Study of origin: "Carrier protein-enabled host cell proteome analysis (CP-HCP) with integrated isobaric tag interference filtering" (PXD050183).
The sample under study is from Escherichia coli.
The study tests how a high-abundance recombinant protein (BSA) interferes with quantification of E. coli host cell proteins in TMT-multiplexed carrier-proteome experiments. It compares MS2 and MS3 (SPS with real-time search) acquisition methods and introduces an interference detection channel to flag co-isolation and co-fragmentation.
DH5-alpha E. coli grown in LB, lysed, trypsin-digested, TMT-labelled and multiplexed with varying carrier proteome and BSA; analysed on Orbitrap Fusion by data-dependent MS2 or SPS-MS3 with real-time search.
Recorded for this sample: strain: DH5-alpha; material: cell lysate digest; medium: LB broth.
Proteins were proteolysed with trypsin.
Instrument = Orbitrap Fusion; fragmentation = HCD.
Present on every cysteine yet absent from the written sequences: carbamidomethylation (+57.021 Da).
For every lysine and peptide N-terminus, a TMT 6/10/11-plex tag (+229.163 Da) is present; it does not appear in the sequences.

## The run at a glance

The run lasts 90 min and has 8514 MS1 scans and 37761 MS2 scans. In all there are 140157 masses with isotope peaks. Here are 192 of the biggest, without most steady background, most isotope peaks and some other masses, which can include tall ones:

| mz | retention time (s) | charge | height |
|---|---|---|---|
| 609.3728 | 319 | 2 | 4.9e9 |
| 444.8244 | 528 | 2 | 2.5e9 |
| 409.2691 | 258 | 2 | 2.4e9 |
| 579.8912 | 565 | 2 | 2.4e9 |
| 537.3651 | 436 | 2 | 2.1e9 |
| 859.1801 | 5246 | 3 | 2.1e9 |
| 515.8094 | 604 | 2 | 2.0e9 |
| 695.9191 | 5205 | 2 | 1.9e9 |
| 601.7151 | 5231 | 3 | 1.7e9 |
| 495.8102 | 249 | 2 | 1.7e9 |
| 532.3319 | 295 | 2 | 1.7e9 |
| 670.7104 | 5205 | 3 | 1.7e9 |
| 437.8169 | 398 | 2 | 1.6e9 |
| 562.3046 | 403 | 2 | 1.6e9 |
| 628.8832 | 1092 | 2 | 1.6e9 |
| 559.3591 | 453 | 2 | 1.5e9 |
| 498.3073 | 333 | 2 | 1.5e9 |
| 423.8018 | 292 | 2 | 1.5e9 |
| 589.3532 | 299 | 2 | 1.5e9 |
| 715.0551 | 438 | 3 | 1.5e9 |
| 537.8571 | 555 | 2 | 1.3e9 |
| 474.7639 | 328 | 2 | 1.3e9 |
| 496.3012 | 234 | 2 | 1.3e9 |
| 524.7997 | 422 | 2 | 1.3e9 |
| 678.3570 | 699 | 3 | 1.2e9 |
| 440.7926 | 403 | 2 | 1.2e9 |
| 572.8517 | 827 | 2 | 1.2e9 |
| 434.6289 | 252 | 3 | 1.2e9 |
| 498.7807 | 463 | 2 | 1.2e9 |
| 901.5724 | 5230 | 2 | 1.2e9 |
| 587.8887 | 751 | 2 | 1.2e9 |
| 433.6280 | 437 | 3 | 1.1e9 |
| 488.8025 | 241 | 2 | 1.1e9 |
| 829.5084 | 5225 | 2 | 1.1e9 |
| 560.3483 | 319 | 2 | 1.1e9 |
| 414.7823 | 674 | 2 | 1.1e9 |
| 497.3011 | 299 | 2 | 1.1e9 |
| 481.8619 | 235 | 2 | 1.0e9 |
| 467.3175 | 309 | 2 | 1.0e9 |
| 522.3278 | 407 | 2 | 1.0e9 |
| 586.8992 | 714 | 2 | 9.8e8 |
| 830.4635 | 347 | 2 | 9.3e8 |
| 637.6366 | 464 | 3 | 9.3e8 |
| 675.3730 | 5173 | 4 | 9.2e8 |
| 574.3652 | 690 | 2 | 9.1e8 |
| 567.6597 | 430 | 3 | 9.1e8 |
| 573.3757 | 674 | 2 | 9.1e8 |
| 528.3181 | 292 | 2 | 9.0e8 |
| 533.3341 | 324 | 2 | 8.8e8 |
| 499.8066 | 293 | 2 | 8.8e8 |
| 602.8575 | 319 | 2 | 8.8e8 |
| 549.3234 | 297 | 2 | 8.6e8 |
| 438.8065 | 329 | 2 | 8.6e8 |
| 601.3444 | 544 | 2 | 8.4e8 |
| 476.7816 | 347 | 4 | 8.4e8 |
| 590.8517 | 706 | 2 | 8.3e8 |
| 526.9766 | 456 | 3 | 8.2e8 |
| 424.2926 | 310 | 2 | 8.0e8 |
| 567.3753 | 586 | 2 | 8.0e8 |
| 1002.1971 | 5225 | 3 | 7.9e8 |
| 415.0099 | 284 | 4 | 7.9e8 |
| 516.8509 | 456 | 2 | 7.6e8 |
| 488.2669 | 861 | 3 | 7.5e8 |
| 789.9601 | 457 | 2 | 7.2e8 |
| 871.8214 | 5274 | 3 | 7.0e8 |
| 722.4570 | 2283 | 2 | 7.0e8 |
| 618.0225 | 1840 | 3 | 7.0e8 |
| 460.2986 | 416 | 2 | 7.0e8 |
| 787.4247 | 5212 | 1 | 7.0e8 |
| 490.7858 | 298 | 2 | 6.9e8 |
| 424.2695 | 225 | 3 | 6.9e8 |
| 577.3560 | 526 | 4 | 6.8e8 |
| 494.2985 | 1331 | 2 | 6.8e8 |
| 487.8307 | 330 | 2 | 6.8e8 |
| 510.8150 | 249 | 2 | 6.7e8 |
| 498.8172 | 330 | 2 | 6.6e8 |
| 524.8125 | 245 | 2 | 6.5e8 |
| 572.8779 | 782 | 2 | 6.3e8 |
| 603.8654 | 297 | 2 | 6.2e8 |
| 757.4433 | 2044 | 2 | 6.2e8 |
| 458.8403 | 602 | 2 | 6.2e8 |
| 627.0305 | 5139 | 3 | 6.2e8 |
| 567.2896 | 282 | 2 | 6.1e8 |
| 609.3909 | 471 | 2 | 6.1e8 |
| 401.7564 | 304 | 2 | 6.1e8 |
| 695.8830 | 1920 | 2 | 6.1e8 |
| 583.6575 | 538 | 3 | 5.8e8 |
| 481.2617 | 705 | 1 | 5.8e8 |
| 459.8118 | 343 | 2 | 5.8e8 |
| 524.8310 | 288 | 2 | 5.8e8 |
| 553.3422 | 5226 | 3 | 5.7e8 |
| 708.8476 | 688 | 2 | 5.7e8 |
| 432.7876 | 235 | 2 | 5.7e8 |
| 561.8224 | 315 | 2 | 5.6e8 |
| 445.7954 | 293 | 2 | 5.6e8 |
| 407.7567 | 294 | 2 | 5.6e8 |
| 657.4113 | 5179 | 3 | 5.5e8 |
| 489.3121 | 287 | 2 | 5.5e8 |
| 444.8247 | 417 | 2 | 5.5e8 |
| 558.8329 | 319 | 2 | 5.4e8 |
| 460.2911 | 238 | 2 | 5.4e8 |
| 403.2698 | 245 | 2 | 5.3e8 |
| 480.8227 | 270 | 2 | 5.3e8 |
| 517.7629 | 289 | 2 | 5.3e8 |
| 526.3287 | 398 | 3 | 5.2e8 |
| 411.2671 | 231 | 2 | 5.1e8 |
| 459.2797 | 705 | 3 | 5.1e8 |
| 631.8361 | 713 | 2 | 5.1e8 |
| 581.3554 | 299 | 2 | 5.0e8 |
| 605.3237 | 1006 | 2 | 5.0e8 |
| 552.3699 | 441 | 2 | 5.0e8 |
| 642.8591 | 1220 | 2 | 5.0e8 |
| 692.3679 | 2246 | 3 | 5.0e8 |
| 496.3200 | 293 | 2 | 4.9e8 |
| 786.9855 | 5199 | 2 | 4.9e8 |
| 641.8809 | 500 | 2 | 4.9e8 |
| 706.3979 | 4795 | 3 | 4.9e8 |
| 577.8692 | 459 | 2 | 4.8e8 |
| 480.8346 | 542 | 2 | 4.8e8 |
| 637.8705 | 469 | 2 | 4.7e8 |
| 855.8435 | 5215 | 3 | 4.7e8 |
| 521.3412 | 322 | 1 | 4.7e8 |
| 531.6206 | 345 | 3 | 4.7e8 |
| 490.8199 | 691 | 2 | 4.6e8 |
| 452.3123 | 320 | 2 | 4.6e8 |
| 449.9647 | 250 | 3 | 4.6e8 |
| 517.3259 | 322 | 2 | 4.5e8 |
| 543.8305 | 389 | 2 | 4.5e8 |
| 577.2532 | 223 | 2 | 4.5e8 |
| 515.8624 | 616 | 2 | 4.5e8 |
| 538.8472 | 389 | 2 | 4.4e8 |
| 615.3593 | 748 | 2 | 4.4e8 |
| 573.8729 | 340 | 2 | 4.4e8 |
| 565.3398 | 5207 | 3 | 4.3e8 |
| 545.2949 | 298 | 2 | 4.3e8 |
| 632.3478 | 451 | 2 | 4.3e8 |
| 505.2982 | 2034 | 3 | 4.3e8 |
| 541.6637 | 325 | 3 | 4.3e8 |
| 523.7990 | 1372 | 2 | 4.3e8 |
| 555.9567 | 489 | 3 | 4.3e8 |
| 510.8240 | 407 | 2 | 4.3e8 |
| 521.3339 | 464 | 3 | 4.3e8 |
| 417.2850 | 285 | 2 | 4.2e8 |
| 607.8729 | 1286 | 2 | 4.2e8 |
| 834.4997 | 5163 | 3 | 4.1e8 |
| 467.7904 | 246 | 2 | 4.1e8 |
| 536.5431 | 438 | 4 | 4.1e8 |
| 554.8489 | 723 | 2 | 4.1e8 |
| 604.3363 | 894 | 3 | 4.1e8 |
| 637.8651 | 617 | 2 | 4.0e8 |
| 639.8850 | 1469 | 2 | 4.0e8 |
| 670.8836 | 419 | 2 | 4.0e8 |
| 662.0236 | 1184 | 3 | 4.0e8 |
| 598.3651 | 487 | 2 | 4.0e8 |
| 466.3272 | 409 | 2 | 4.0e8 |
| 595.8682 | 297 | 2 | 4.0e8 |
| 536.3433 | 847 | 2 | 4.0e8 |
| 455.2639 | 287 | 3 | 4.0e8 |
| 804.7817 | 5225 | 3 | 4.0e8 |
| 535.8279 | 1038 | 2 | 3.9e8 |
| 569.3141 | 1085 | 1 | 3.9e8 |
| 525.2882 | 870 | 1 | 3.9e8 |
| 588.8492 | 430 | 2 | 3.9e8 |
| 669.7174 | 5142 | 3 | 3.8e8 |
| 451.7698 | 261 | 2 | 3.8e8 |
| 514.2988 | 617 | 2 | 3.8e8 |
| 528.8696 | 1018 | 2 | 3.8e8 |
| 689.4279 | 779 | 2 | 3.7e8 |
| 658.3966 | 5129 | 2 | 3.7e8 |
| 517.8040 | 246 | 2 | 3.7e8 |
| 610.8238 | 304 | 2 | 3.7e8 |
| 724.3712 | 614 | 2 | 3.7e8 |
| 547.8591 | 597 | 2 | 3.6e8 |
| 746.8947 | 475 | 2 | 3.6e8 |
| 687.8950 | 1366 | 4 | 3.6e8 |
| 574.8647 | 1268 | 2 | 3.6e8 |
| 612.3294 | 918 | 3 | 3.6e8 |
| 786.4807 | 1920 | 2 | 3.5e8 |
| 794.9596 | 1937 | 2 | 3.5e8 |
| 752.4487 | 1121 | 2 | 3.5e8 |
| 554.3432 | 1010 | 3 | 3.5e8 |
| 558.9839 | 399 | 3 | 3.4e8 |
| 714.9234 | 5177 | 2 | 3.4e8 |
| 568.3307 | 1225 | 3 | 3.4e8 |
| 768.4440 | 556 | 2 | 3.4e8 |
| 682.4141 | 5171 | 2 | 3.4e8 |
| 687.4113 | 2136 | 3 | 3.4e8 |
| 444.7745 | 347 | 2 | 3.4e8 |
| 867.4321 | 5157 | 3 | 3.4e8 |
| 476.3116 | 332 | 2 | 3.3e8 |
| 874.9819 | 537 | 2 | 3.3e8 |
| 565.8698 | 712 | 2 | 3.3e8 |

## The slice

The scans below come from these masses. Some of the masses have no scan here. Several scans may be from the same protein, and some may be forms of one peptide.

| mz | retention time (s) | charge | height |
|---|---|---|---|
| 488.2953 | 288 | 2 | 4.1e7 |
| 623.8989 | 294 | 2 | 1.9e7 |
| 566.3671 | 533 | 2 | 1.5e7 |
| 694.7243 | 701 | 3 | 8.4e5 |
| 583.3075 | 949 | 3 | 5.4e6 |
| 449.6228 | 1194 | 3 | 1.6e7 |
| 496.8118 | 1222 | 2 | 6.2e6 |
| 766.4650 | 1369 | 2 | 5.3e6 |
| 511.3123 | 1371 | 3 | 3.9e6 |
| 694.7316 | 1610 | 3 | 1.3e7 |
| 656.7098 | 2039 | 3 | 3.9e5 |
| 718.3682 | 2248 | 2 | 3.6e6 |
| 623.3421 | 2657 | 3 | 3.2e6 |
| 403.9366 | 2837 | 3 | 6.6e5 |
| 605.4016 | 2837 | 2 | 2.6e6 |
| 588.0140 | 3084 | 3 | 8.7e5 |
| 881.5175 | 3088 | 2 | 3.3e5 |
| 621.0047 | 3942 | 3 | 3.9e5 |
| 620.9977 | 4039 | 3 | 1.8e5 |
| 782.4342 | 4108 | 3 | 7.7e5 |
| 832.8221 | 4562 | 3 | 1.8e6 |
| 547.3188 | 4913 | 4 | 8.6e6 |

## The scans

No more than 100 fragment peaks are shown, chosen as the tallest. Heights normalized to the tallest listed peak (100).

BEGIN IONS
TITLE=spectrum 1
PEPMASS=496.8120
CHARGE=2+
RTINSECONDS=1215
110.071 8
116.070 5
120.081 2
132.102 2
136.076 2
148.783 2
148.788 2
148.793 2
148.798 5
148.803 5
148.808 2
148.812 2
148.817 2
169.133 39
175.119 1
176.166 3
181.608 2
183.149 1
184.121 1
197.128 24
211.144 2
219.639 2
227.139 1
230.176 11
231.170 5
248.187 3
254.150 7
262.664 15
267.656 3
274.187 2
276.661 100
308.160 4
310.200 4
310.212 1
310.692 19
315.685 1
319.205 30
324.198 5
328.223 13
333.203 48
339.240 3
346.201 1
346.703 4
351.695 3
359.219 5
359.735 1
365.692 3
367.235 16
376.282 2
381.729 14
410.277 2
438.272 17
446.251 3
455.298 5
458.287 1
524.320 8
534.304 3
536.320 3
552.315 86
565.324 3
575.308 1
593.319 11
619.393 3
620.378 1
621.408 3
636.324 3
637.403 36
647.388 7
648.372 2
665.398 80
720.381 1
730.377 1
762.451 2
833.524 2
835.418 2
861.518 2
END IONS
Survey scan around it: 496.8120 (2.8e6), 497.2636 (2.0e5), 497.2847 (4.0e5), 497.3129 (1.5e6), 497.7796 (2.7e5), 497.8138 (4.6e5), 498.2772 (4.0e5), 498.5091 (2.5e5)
Ions assigned:
- 110.071: imm(H)
- 132.102: y1
- 169.133: internal PV-CO
- 183.149: internal LP-CO
- 197.128: internal PV
- 211.144: internal LP
- 231.170: y2
- 310.212: y3-H2O
- 324.198: b4-H2O++
- 328.223: y3
- 333.203: b4++
- 339.240: a1
- 367.235: b1
- 381.729: b5++
- 410.277: a2
- 438.272: b2
- 524.320: a3
- 534.304: b3-H2O
- 552.315: b3
- 637.403: a4
- 647.388: b4-H2O
- 648.372: b4-NH3
- 665.398: b4
- 762.451: b5
- 833.524: a6
- 861.518: b6
Match: HANLPVL
Conf.: 98%
Protein: Universal stress protein UP12 (uspG, P39177)

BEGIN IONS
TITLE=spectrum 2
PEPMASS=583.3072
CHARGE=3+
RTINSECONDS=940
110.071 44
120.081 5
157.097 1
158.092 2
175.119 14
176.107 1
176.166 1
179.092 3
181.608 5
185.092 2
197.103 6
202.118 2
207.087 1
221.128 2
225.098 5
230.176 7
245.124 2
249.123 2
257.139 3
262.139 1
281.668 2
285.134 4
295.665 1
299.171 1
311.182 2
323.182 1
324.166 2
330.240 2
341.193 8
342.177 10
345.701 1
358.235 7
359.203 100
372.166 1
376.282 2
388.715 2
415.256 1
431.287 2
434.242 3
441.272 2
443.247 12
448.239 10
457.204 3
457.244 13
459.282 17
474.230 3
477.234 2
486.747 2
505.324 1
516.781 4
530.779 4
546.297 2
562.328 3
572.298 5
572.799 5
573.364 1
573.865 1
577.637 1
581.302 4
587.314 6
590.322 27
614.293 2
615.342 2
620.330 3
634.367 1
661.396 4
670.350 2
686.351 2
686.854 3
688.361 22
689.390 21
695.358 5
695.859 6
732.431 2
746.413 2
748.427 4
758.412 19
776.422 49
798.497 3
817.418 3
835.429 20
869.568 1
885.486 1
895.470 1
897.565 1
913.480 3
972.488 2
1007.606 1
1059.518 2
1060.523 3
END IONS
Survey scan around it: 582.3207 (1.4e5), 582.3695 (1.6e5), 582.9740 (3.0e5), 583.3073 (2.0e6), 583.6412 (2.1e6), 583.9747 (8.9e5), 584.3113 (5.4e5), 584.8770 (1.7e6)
Ions assigned:
- 110.071: imm(H)
- 120.081: imm(F)
- 157.097: internal PS-CO
- 158.092: y1-NH3
- 175.119: y1
- 185.092: internal PS
- 197.103: internal SH-CO
- 207.087: internal SH-H2O
- 221.128: internal FT-CO
- 225.098: internal SH
- 245.124: y2-NH3
- 249.123: internal FT
- 257.139: internal HF-CO
- 285.134: internal HF
- 324.166: internal VSH
- 330.240: a1
- 341.193: y3-H2O
- 342.177: y3-NH3
- 358.235: b1
- 359.203: y3
- 372.166: internal SHF
- 431.287: a2
- 441.272: b2-H2O
- 448.239: b6-H2O++
- 457.204: y4-NH3
- 457.244: b6++
- 459.282: b2
- 474.230: y4
- 477.234: internal FTID
- 486.747: y8++
- 530.779: b7++
- 562.328: a3
- 572.298: b3-H2O
- 577.637: parent-NH3+++
- 581.302: b8++
- 587.314: y5
- 590.322: b3
- 661.396: a4
- 670.350: y6-H2O
- 686.351: b10-H2O++
- 686.854: b10-NH3++
- 688.361: y6
- 689.390: b4
- 695.358: b10++
- 695.859: b10++ iso1
- 748.427: a5
- 758.412: b5-H2O
- 776.422: b5
- 817.418: y7-H2O
- 835.429: y7
- 885.486: a6
- 895.470: b6-H2O
- 913.480: b6
- 972.488: y8
- 1059.518: y9
- 1060.523: y9 iso1
Match: QTMVSHFTIDPSR
Conf.: 99%
Protein: Universal stress protein UP12 (uspG, P39177)

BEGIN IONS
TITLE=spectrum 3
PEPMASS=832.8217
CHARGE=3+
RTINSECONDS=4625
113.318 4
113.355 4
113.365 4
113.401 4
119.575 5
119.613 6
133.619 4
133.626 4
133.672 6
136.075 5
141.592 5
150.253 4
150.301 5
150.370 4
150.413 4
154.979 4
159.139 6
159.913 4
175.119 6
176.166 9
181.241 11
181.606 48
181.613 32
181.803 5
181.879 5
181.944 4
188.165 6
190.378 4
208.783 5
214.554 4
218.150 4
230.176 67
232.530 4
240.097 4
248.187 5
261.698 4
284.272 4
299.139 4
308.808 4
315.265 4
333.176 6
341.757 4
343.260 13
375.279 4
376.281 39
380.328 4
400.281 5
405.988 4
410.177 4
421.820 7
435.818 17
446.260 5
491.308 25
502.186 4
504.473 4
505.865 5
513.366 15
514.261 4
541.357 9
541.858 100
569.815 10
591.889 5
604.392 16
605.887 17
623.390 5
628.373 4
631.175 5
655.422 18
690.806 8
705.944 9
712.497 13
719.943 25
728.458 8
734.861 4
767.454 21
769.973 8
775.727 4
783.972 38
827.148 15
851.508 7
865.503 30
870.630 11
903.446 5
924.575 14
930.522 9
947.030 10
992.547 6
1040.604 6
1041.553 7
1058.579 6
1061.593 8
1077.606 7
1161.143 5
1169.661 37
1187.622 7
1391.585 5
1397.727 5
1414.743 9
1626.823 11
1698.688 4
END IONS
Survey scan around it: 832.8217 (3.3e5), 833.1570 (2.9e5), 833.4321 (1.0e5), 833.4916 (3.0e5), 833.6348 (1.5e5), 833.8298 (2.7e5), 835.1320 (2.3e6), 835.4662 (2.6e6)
Ions assigned:
- 136.075: imm(Y)
- 315.265: a1
- 343.260: b1
- 376.281: y1
- 400.281: b2
- 435.818: b4++
- 491.308: y2
- 513.366: b3
- 541.858: b6++
- 604.392: y3
- 605.887: b7++
- 655.422: b8++
- 719.943: b9++
- 767.454: y4
- 783.972: b10++
- 827.148: parent-NH3+++
- 865.503: b11++
- 870.630: b4
- 930.522: y5
- 947.030: b12++
- 992.547: y12++
- 1041.553: y6-NH3
- 1058.579: y6
- 1077.606: y14++
- 1187.622: y7
- 1397.727: y9-NH3
- 1414.743: y9
- 1626.823: y11
Match: LGIKPDQVEQYYIDK
Conf.: 99%
Protein: Sorbitol-6-phosphate 2-dehydrogenase (srlD, P05707)

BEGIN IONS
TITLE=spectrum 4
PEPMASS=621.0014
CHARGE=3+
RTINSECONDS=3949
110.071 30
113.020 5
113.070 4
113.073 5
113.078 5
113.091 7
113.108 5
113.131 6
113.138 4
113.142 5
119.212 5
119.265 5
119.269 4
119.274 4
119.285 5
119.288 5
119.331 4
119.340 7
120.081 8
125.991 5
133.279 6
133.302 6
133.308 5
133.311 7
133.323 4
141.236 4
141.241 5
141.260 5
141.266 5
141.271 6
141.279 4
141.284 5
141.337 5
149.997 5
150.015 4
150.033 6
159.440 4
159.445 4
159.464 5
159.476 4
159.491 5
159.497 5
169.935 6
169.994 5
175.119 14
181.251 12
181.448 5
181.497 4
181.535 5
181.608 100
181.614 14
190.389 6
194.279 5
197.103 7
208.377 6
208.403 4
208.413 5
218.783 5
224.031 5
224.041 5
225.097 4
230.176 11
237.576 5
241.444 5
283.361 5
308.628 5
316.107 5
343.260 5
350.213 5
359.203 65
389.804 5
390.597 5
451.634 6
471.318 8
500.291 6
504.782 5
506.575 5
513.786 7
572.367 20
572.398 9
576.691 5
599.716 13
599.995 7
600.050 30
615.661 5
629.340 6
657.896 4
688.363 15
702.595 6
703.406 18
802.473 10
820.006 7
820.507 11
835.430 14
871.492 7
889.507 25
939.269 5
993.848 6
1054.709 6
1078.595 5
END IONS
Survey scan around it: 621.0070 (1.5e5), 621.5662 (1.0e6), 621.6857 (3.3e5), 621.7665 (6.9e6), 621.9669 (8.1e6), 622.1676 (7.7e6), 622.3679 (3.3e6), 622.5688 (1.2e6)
Against scan 2, the neutral mass is about 113.08 Da heavier. Recurring here: scan 2's y1, y3, y6 and y7. Moved by the same mass: that scan's b1 to 471.318 (b2 here), b2 to 572.367 (b3 here), b3 to 703.406 (b4 here), b4 to 802.473 (b5 here), b5 to 889.507 (b6 here).
Ions assigned:
- 110.071: imm(H)
- 120.081: imm(F)
- 175.119: y1
- 343.260: b1
- 359.203: y3
- 471.318: b2
- 504.782: b7-H2O++
- 513.786: b7++
- 572.367: b3
- 629.340: b9-NH3++
- 688.363: y6
- 703.406: b4
- 802.473: b5
- 835.430: y7
- 871.492: b6-H2O
- 889.507: b6
Match: LQTMVSHFTIDPSR
Conf.: 99%
Protein: Universal stress protein UP12 (uspG, P39177)

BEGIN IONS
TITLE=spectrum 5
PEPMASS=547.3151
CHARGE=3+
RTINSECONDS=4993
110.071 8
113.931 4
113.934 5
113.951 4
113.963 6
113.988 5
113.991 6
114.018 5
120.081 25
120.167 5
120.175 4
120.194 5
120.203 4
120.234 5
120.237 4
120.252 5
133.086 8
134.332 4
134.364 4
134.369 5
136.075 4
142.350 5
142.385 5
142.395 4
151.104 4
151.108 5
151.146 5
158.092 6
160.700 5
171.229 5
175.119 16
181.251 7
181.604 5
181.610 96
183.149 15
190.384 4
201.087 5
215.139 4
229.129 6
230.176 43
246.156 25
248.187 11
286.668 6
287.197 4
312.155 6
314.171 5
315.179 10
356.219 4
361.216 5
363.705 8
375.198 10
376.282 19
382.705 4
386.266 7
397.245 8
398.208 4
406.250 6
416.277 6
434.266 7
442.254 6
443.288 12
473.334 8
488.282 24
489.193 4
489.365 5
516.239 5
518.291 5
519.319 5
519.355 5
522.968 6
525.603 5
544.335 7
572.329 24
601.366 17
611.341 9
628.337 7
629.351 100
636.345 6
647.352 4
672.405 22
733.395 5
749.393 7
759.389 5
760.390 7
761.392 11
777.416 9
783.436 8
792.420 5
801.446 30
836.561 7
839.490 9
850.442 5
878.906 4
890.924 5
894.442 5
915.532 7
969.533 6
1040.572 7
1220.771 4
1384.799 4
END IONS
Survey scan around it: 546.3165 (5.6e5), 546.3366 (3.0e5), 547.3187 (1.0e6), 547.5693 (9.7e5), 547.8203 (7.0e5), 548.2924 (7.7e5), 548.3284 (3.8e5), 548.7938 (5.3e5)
Ions assigned:
- 158.092: y1-NH3
- 175.119: y1
- 229.129: y2-NH3
- 246.156: y2
- 287.197: b1
- 314.171: internal IEA
- 356.219: internal IIE
- 375.198: y3
- 386.266: b2
- 443.288: b3
- 488.282: y4
- 572.329: b4
- 601.366: y5
- 611.341: b5-H2O
- 629.351: b5
- 672.405: y6
- 783.436: y7-H2O
- 801.446: y7
- 839.490: b7
Match: GVGEGPIEAIIEAR
Conf.: 99%
Protein: DNA polymerase III subunit alpha (dnaE, Q8X8X5)

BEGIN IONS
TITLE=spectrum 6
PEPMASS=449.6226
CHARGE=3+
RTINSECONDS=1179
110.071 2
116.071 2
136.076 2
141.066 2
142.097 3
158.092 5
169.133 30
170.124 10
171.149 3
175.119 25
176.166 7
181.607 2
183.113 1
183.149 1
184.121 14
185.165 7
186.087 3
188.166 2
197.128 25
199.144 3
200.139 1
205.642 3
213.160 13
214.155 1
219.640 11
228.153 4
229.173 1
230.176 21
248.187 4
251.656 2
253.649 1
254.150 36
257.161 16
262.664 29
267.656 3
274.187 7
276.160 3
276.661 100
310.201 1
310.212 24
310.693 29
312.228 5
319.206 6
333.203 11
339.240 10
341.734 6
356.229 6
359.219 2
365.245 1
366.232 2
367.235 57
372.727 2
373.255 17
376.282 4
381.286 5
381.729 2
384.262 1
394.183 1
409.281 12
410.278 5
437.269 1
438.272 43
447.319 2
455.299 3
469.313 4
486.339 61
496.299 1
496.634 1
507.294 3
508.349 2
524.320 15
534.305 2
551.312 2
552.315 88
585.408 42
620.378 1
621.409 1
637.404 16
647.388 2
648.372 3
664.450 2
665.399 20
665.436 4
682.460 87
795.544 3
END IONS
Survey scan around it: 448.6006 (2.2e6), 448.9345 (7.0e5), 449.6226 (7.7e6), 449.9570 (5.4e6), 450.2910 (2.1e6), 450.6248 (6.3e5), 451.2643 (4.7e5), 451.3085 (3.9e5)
Against scan 1, this peptide measures about 354.24 Da heavier. The peaks in common include scan 1's b1, b2, b3, b4, b4++ and b5++. Shifted by that mass: scan 1's y1 to 486.339 (y4 here), y2 to 585.408 (y5 here), y3 to 682.460 (y6 here).
Ions assigned:
- 110.071: imm(H)
- 158.092: y1-NH3
- 169.133: internal PV-CO
- 171.149: internal VV-CO
- 175.119: y1
- 184.121: b1++
- 185.165: internal VL-CO
- 186.087: internal AN
- 197.128: internal PV
- 199.144: internal VV
- 213.160: internal VL
- 219.640: b2++
- 257.161: y2-NH3
- 267.656: b3-H2O++
- 274.187: y2
- 276.661: b3++
- 310.212: internal LPV
- 312.228: internal VLV
- 333.203: b4++
- 339.240: a1
- 341.734: y6++
- 356.229: y3-NH3
- 367.235: b1
- 372.727: b5-H2O++
- 373.255: y3
- 381.729: b5++
- 409.281: internal PVLV
- 410.278: a2
- 438.272: b2
- 455.299: y8++
- 469.313: y4-NH3
- 486.339: y4
- 508.349: internal PVLVV
- 524.320: a3
- 534.305: b3-H2O
- 552.315: b3
- 585.408: y5
- 637.404: a4
- 647.388: b4-H2O
- 648.372: b4-NH3
- 665.399: b4
- 665.436: y6-NH3
- 682.460: y6
- 795.544: y7
Match: HANLPVLVVR
Conf.: 99%
Protein: Universal stress protein UP12 (uspG, P39177)

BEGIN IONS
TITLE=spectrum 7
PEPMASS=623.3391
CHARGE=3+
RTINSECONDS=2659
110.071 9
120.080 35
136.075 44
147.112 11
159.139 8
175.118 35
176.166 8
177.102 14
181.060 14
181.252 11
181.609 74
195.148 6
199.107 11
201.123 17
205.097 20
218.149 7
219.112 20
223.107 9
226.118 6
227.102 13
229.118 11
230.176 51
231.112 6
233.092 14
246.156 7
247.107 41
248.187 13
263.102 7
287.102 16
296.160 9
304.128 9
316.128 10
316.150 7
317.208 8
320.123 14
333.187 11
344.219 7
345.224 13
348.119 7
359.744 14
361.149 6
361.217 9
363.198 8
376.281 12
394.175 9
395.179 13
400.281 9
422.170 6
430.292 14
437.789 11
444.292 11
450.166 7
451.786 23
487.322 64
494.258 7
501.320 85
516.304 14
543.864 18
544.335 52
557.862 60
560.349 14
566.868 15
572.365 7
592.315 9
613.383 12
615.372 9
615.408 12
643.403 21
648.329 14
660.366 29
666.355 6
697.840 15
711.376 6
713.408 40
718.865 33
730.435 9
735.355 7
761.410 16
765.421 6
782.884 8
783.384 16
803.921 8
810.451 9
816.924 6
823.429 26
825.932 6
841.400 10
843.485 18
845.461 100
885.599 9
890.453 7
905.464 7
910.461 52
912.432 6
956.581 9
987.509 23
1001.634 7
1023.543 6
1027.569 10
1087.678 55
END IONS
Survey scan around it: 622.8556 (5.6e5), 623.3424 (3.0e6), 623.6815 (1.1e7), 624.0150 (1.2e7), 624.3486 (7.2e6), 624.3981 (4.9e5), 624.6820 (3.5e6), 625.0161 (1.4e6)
Ions assigned:
- 136.075: imm(Y)
- 175.118: y1
- 246.156: y2
- 316.150: internal SDI
- 345.224: y3
- 444.292: y4
- 544.335: b4
- 643.403: b5
- 660.366: y6
- 730.435: b6
- 823.429: y7
- 845.461: b7
- 910.461: y8
- 1023.543: y9
- 1027.569: b9-H2O
Match: GLSGVSDISYDTVVAR
Conf.: 99%
Protein: Glutaminase 2 (glsA2, P0A6W2)

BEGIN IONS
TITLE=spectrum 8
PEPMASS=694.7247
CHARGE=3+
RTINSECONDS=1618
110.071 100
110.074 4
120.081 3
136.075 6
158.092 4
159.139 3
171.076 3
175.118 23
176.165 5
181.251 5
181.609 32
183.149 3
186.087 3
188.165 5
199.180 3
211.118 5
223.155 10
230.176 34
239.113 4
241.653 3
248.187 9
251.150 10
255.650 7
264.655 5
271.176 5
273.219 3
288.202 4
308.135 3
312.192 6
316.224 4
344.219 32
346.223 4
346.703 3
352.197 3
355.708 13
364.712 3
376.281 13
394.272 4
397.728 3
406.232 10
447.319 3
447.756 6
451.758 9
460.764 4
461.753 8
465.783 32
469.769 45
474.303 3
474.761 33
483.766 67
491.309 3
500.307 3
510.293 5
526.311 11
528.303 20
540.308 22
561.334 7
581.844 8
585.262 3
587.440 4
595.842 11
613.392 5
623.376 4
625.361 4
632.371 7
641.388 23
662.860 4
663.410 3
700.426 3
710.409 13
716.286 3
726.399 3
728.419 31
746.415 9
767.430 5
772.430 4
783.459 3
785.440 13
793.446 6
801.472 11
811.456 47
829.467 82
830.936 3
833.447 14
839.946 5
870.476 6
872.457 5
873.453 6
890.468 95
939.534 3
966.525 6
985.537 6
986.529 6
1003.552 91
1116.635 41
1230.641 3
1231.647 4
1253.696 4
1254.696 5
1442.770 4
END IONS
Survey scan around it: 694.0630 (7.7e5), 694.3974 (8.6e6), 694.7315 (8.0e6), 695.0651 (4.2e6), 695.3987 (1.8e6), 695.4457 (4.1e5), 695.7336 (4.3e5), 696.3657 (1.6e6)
Ions assigned:
- 110.071: imm(H)
- 158.092: y1-NH3
- 175.118: y1
- 186.087: internal NA
- 211.118: internal TH-CO
- 223.155: internal HL-CO
- 239.113: internal TH
- 251.150: internal HL
- 271.176: y2-NH3
- 288.202: y2
- 316.224: a1
- 344.219: b1
- 352.197: internal THL
- 364.712: y7-H2O++
- 474.303: y4
- 474.761: b7-H2O++
- 483.766: b7++
- 500.307: a3
- 510.293: b3-H2O
- 528.303: b3
- 540.308: b8++
- 561.334: y5
- 623.376: b4-H2O
- 625.361: b10++
- 632.371: y6
- 641.388: b4
- 710.409: b5-H2O
- 728.419: b5
- 746.415: y7
- 801.472: a6
- 811.456: b6-H2O
- 829.467: b6
- 833.447: y8
- 839.946: b15-NH3++
- 872.457: y9-H2O
- 873.453: y9-NH3
- 890.468: y9
- 966.525: b7
- 985.537: y10-H2O
- 986.529: y10-NH3
- 1003.552: y10
- 1116.635: y11
- 1253.696: y12
- 1254.696: y12 iso1
Match: NPSISTHLLGSNASSVIR
Conf.: 99%
Protein: Universal stress protein UP12 (uspG, P39177)

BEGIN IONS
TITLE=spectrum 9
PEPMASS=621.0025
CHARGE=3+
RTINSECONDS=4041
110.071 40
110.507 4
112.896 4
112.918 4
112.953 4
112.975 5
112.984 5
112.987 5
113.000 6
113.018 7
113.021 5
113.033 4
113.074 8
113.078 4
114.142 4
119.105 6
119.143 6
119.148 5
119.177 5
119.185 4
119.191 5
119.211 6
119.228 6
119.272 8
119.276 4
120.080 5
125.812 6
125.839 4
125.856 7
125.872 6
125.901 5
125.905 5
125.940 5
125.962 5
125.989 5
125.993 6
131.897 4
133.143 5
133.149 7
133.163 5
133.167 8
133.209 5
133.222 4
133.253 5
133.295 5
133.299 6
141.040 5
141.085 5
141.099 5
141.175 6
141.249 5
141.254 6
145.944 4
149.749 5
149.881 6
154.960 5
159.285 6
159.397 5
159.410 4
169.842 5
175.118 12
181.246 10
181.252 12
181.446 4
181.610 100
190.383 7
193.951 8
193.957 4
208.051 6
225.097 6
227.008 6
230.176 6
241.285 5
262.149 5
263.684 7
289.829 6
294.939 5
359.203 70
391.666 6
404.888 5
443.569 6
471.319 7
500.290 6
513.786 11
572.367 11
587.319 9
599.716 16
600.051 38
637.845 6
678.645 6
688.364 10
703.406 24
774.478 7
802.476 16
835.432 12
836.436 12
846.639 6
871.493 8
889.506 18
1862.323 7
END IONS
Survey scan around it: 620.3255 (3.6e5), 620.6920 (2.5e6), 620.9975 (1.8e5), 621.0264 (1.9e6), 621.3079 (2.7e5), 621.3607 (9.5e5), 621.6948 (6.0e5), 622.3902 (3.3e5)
Same precursor as scan 4, but 2 min later. Shared peaks include that scan's b4, b5, b6, b7++, y1, y3, y6 and y7.
Ions assigned:
- 110.071: imm(H)
- 120.080: imm(F)
- 175.118: y1
- 262.149: y2
- 359.203: y3
- 471.319: b2
- 513.786: b7++
- 572.367: b3
- 587.319: y5
- 637.845: b9++
- 688.364: y6
- 703.406: b4
- 774.478: a5
- 802.476: b5
- 835.432: y7
- 836.436: y7 iso1
- 871.493: b6-H2O
- 889.506: b6
Match: LQTMVSHFTIDPSR
Conf.: 99%
Protein: Universal stress protein UP12 (uspG, P39177)

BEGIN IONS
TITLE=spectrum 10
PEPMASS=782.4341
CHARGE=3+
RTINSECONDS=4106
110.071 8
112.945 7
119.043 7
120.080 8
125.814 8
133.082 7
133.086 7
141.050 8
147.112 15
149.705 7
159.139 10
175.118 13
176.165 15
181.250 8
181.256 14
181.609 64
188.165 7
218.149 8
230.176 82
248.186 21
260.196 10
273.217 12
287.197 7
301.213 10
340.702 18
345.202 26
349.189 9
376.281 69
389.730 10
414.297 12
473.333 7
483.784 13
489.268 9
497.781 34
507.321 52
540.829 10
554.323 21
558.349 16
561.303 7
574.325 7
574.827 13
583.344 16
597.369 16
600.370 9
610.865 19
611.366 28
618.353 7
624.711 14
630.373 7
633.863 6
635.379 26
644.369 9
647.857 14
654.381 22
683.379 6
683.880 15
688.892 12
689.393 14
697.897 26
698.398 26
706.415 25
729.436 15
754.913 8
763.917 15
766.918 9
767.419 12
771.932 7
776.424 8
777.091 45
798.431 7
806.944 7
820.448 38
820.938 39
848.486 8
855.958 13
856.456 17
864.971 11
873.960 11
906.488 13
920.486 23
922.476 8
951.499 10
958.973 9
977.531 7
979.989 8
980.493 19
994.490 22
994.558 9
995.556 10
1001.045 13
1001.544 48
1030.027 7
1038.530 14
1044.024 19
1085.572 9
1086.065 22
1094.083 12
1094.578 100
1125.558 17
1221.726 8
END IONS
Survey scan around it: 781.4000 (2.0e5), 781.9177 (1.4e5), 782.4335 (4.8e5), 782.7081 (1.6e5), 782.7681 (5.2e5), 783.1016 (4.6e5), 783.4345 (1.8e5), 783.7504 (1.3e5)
Ions assigned:
- 340.702: b4-NH3++
- 345.202: b1
- 376.281: y1
- 489.268: b7-NH3++
- 497.781: b7++
- 507.321: y2
- 554.323: b8++
- 583.344: b3-NH3
- 600.370: b3
- 610.865: b9++
- 611.366: b9++ iso1
- 618.353: y3-NH3
- 635.379: y3
- 654.381: b10++
- 688.892: b11-H2O++
- 689.393: y4-NH3
- 697.897: b11++
- 698.398: b11++ iso1
- 706.415: y4
- 754.913: b12-NH3++
- 776.424: parent-H2O+++
- 820.448: y5
- 848.486: b6-NH3
- 855.958: b14++
- 856.456: b14++ iso1
- 951.499: y6
- 977.531: b7-NH3
- 994.558: b7
- 995.556: b7 iso1
- 1001.045: y16++
- 1038.530: y7
- 1125.558: y8
Match: DVRPPAELISSMNAQMK
Conf.: 99%
Protein: Protein QmcA (qmcA, P0AA55)

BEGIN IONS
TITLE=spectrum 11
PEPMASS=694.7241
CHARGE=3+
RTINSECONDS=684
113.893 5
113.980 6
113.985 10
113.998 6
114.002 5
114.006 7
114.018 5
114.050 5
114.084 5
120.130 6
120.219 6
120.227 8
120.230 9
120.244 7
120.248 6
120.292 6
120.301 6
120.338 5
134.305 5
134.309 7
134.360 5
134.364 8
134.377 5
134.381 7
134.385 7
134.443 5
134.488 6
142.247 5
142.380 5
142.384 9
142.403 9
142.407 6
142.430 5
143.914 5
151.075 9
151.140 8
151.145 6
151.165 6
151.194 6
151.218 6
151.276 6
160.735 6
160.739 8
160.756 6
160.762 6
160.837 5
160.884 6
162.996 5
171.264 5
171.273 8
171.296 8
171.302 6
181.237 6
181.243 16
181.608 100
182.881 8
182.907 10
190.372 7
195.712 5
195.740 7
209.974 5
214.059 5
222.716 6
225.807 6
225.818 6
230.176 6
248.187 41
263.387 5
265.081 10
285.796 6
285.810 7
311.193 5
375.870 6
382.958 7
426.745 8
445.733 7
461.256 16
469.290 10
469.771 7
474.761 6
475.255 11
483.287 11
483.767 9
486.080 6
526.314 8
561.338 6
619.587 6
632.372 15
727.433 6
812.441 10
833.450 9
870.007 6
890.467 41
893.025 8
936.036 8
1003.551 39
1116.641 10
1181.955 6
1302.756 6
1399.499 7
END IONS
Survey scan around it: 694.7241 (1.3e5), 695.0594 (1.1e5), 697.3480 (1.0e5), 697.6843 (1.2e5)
The same precursor as scan 8, but 16 min earlier. Shared peaks include scan 8's b7++, y5, y6, y8, y9, y10 and y11.
Ions assigned:
- 445.733: y9++
- 474.761: b7-H2O++
- 475.255: b7-NH3++
- 483.767: b7++
- 561.338: y5
- 632.372: y6
- 812.441: b6-NH3
- 833.450: y8
- 890.467: y9
- 1003.551: y10
- 1116.641: y11
Match: NPSISTHLLGSNASSVIR
Conf.: 90%
Protein: Universal stress protein UP12 (uspG, P39177)

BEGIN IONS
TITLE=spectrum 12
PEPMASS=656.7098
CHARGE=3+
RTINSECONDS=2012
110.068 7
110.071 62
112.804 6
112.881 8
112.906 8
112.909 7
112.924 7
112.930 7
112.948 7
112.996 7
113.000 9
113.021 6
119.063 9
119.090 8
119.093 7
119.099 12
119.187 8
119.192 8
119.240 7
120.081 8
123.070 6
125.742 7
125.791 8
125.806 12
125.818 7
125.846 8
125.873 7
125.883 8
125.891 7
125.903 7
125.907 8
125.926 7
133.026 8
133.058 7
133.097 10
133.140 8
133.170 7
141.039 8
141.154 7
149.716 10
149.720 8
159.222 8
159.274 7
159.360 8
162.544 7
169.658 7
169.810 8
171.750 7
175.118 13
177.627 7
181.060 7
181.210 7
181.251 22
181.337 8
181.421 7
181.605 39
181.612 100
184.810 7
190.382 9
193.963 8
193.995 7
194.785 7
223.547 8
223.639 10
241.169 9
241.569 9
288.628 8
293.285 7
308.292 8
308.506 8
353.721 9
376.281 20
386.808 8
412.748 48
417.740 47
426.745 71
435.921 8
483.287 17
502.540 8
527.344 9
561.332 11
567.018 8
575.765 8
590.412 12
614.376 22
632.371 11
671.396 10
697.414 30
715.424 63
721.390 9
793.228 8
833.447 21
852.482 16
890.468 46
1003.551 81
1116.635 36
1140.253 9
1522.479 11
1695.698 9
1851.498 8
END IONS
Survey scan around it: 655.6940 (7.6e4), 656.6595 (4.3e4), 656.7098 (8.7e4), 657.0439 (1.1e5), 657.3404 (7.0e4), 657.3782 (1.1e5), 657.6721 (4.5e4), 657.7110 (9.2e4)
Against scan 11, the neutral mass is about 114.04 Da lighter. The peaks in common include scan 11's y5, y6, y8, y9, y10 and y11. Moved by the same mass, divided by the ion's charge: that scan's b7++ to 426.745 (b6++ here).
Ions assigned:
- 110.071: imm(H)
- 175.118: y1
- 417.740: b6-H2O++
- 426.745: b6++
- 483.287: b7++
- 527.344: b3
- 561.332: y5
- 614.376: b4
- 632.371: y6
- 697.414: b5-H2O
- 715.424: b5
- 721.390: y14++
- 833.447: y8
- 852.482: b6
- 890.468: y9
- 1003.551: y10
- 1116.635: y11
Match: PSISTHLLGSNASSVIR
Conf.: 99%
Protein: Universal stress protein UP12 (uspG, P39177)

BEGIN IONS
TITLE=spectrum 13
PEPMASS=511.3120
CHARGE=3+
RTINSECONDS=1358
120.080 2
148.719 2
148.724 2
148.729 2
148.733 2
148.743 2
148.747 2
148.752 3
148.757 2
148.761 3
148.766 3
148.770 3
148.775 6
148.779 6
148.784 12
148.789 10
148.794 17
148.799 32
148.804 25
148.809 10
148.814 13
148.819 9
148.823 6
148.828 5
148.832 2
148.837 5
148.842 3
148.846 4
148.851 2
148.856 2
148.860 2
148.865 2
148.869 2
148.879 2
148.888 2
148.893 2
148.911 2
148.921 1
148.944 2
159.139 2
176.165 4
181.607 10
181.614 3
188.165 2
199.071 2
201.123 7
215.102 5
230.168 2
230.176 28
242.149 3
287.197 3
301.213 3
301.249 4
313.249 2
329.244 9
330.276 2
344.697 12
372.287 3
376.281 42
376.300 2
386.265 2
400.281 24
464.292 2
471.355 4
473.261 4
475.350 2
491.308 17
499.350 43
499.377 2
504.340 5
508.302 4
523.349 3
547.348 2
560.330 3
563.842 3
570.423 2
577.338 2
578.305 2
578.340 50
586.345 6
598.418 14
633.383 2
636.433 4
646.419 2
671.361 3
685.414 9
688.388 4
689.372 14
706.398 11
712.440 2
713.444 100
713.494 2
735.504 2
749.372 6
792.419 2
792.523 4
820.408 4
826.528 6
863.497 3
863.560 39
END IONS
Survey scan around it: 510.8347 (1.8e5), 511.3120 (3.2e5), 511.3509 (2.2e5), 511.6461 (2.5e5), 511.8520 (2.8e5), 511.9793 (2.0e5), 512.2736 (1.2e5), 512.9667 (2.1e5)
Ions assigned:
- 301.249: a1
- 329.244: b1
- 344.697: y4-H2O++
- 372.287: a2
- 376.281: y1
- 400.281: b2
- 471.355: a3
- 491.308: y2
- 499.350: b3
- 560.330: y3-H2O
- 570.423: a4
- 578.340: y3
- 598.418: b4
- 688.388: y4-H2O
- 689.372: y4-NH3
- 706.398: y4
- 713.444: b5
- 826.528: b6
Match: VAVVDIQSDK
Conf.: 99%
Protein: Sorbitol-6-phosphate 2-dehydrogenase (srlD, P05707)

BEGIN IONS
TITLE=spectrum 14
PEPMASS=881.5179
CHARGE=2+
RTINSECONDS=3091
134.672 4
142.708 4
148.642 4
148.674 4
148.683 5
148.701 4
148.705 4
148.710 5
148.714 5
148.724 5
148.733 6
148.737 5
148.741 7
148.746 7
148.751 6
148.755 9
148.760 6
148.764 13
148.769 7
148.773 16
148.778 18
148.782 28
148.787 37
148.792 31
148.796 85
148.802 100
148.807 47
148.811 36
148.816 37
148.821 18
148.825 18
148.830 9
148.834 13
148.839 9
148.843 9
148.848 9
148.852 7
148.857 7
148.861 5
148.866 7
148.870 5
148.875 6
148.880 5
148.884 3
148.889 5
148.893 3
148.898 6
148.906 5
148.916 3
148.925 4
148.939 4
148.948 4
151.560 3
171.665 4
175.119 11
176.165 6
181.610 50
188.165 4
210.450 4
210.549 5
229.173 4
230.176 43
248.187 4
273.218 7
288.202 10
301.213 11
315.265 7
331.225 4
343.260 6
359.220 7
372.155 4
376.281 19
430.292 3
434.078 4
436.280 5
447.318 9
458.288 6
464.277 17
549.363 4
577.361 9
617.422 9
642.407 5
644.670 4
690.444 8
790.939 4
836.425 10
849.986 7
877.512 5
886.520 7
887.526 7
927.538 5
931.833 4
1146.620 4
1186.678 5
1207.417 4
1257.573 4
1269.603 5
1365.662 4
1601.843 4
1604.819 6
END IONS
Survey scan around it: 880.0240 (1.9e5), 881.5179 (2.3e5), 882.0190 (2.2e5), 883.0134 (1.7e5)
Ions assigned:
- 273.218: a1
- 301.213: b1
- 376.281: y1
- 430.292: y2-NH3
- 436.280: a2
- 447.318: y2
- 464.277: b2
- 549.363: a3
- 577.361: b3
- 617.422: y4
- 690.444: b4
- 886.520: y7
- 887.526: y7 iso1
Match: AYILGEGPDGIAK
Conf.: 90%
Protein: Probable dimethyl sulfoxide reductase chain YnfF (ynfF, P77783)

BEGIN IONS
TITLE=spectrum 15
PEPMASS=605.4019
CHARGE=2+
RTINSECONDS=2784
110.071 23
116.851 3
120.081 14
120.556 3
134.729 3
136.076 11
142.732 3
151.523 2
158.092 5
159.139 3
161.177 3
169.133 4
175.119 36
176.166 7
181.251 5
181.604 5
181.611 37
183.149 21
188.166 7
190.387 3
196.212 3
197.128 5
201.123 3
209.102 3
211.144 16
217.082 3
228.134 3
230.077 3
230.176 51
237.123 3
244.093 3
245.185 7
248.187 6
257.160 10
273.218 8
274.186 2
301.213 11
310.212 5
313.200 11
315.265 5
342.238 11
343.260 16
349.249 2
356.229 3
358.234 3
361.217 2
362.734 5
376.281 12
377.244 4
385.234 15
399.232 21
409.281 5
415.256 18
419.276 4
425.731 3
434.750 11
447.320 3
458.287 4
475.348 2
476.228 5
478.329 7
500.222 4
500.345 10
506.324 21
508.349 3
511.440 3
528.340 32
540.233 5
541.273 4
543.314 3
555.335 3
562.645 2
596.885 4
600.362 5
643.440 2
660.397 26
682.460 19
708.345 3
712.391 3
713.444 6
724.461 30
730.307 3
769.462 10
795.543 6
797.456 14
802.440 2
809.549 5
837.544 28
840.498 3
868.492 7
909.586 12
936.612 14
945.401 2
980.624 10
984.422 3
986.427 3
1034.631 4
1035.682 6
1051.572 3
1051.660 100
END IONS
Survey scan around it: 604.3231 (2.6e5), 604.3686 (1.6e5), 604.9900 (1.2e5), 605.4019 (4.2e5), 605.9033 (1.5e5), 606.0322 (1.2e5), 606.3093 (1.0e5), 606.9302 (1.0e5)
Relative to scan 6, this peptide measures about 137.06 Da lighter. The peaks in common include scan 6's y1, y2, y6 and y7. Moved by the same mass: that scan's b2 to 301.213 (b1 here), b3 to 415.256 (b2 here), b4 to 528.340 (b3 here).
Ions assigned:
- 158.092: y1-NH3
- 175.119: y1
- 257.160: y2-NH3
- 274.186: y2
- 301.213: b1
- 310.212: internal LPV
- 356.229: y3-NH3
- 409.281: internal PVLV
- 415.256: b2
- 500.345: a3
- 508.349: internal PVLVV
- 528.340: b3
- 596.885: parent-NH3++
- 682.460: y6
- 724.461: b5
- 795.543: y7
- 809.549: a6
- 837.544: b6
- 909.586: y8
- 936.612: b7
- 1035.682: b8
Match: ANLPVLVVR
Conf.: 99%
Protein: Universal stress protein UP12 (uspG, P39177)

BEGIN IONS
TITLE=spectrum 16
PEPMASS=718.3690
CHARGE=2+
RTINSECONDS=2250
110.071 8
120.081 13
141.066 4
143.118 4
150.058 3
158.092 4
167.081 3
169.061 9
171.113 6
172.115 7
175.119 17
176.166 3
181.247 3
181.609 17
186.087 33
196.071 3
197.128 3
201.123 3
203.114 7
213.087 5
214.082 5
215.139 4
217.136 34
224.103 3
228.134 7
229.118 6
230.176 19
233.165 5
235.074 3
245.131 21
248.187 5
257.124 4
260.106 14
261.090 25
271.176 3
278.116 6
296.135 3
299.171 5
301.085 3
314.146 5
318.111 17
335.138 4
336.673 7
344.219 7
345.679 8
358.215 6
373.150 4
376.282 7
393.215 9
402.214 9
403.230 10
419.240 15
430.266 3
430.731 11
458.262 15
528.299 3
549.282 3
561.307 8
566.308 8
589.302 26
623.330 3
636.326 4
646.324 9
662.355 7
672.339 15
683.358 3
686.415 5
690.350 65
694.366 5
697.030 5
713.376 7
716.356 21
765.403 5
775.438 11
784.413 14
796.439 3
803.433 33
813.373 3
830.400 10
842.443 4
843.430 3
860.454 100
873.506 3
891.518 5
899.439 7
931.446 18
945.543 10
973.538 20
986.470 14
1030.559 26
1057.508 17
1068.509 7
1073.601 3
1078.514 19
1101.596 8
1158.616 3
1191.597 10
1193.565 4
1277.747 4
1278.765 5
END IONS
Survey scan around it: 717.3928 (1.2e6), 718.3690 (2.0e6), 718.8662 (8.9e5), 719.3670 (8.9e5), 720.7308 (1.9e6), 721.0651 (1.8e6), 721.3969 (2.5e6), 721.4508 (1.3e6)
Ions assigned: none made
Match: none found

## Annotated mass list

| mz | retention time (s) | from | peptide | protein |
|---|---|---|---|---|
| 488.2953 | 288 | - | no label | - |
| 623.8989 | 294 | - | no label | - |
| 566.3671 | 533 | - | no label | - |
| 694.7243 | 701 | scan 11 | NPSISTHLLGSNASSVIR | uspG |
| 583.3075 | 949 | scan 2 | QTMVSHFTIDPSR | uspG |
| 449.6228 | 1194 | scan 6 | HANLPVLVVR | uspG |
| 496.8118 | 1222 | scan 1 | HANLPVL | uspG |
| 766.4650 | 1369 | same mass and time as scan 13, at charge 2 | VAVVDIQSDK | srlD |
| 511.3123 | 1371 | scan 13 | VAVVDIQSDK | srlD |
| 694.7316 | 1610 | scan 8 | NPSISTHLLGSNASSVIR | uspG |
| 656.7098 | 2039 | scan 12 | PSISTHLLGSNASSVIR | uspG |
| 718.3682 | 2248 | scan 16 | no label | - |
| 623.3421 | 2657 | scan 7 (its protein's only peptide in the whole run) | GLSGVSDISYDTVVAR | glsA2 (rests on one peptide) |
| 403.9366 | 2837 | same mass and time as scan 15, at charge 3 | ANLPVLVVR | uspG |
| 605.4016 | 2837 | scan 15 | ANLPVLVVR | uspG |
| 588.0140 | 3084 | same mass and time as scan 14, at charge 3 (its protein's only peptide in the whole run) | AYILGEGPDGIAK | ynfF (rests on one peptide) |
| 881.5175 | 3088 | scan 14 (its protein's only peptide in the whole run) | AYILGEGPDGIAK | ynfF (rests on one peptide) |
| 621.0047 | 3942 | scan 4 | LQTMVSHFTIDPSR | uspG |
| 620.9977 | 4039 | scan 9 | LQTMVSHFTIDPSR | uspG |
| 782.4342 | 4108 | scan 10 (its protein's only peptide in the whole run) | DVRPPAELISSMNAQMK | qmcA (rests on one peptide) |
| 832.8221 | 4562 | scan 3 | LGIKPDQVEQYYIDK | srlD |
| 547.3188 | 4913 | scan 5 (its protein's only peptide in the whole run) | GVGEGPIEAIIEAR | dnaE (rests on one peptide) |

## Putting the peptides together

- Scans 1, 2, 4, 6, 8, 9, 11, 12 and 15: 7 peptides of Universal stress protein UP12 (uspG, P39177). These scans cover residues 70-83 and 115-142 of its 142 residues.
- Scans 3 and 13: 2 peptides of Sorbitol-6-phosphate 2-dehydrogenase (srlD, P05707). These scans cover residues 29-38 and 204-218 of its 259 residues.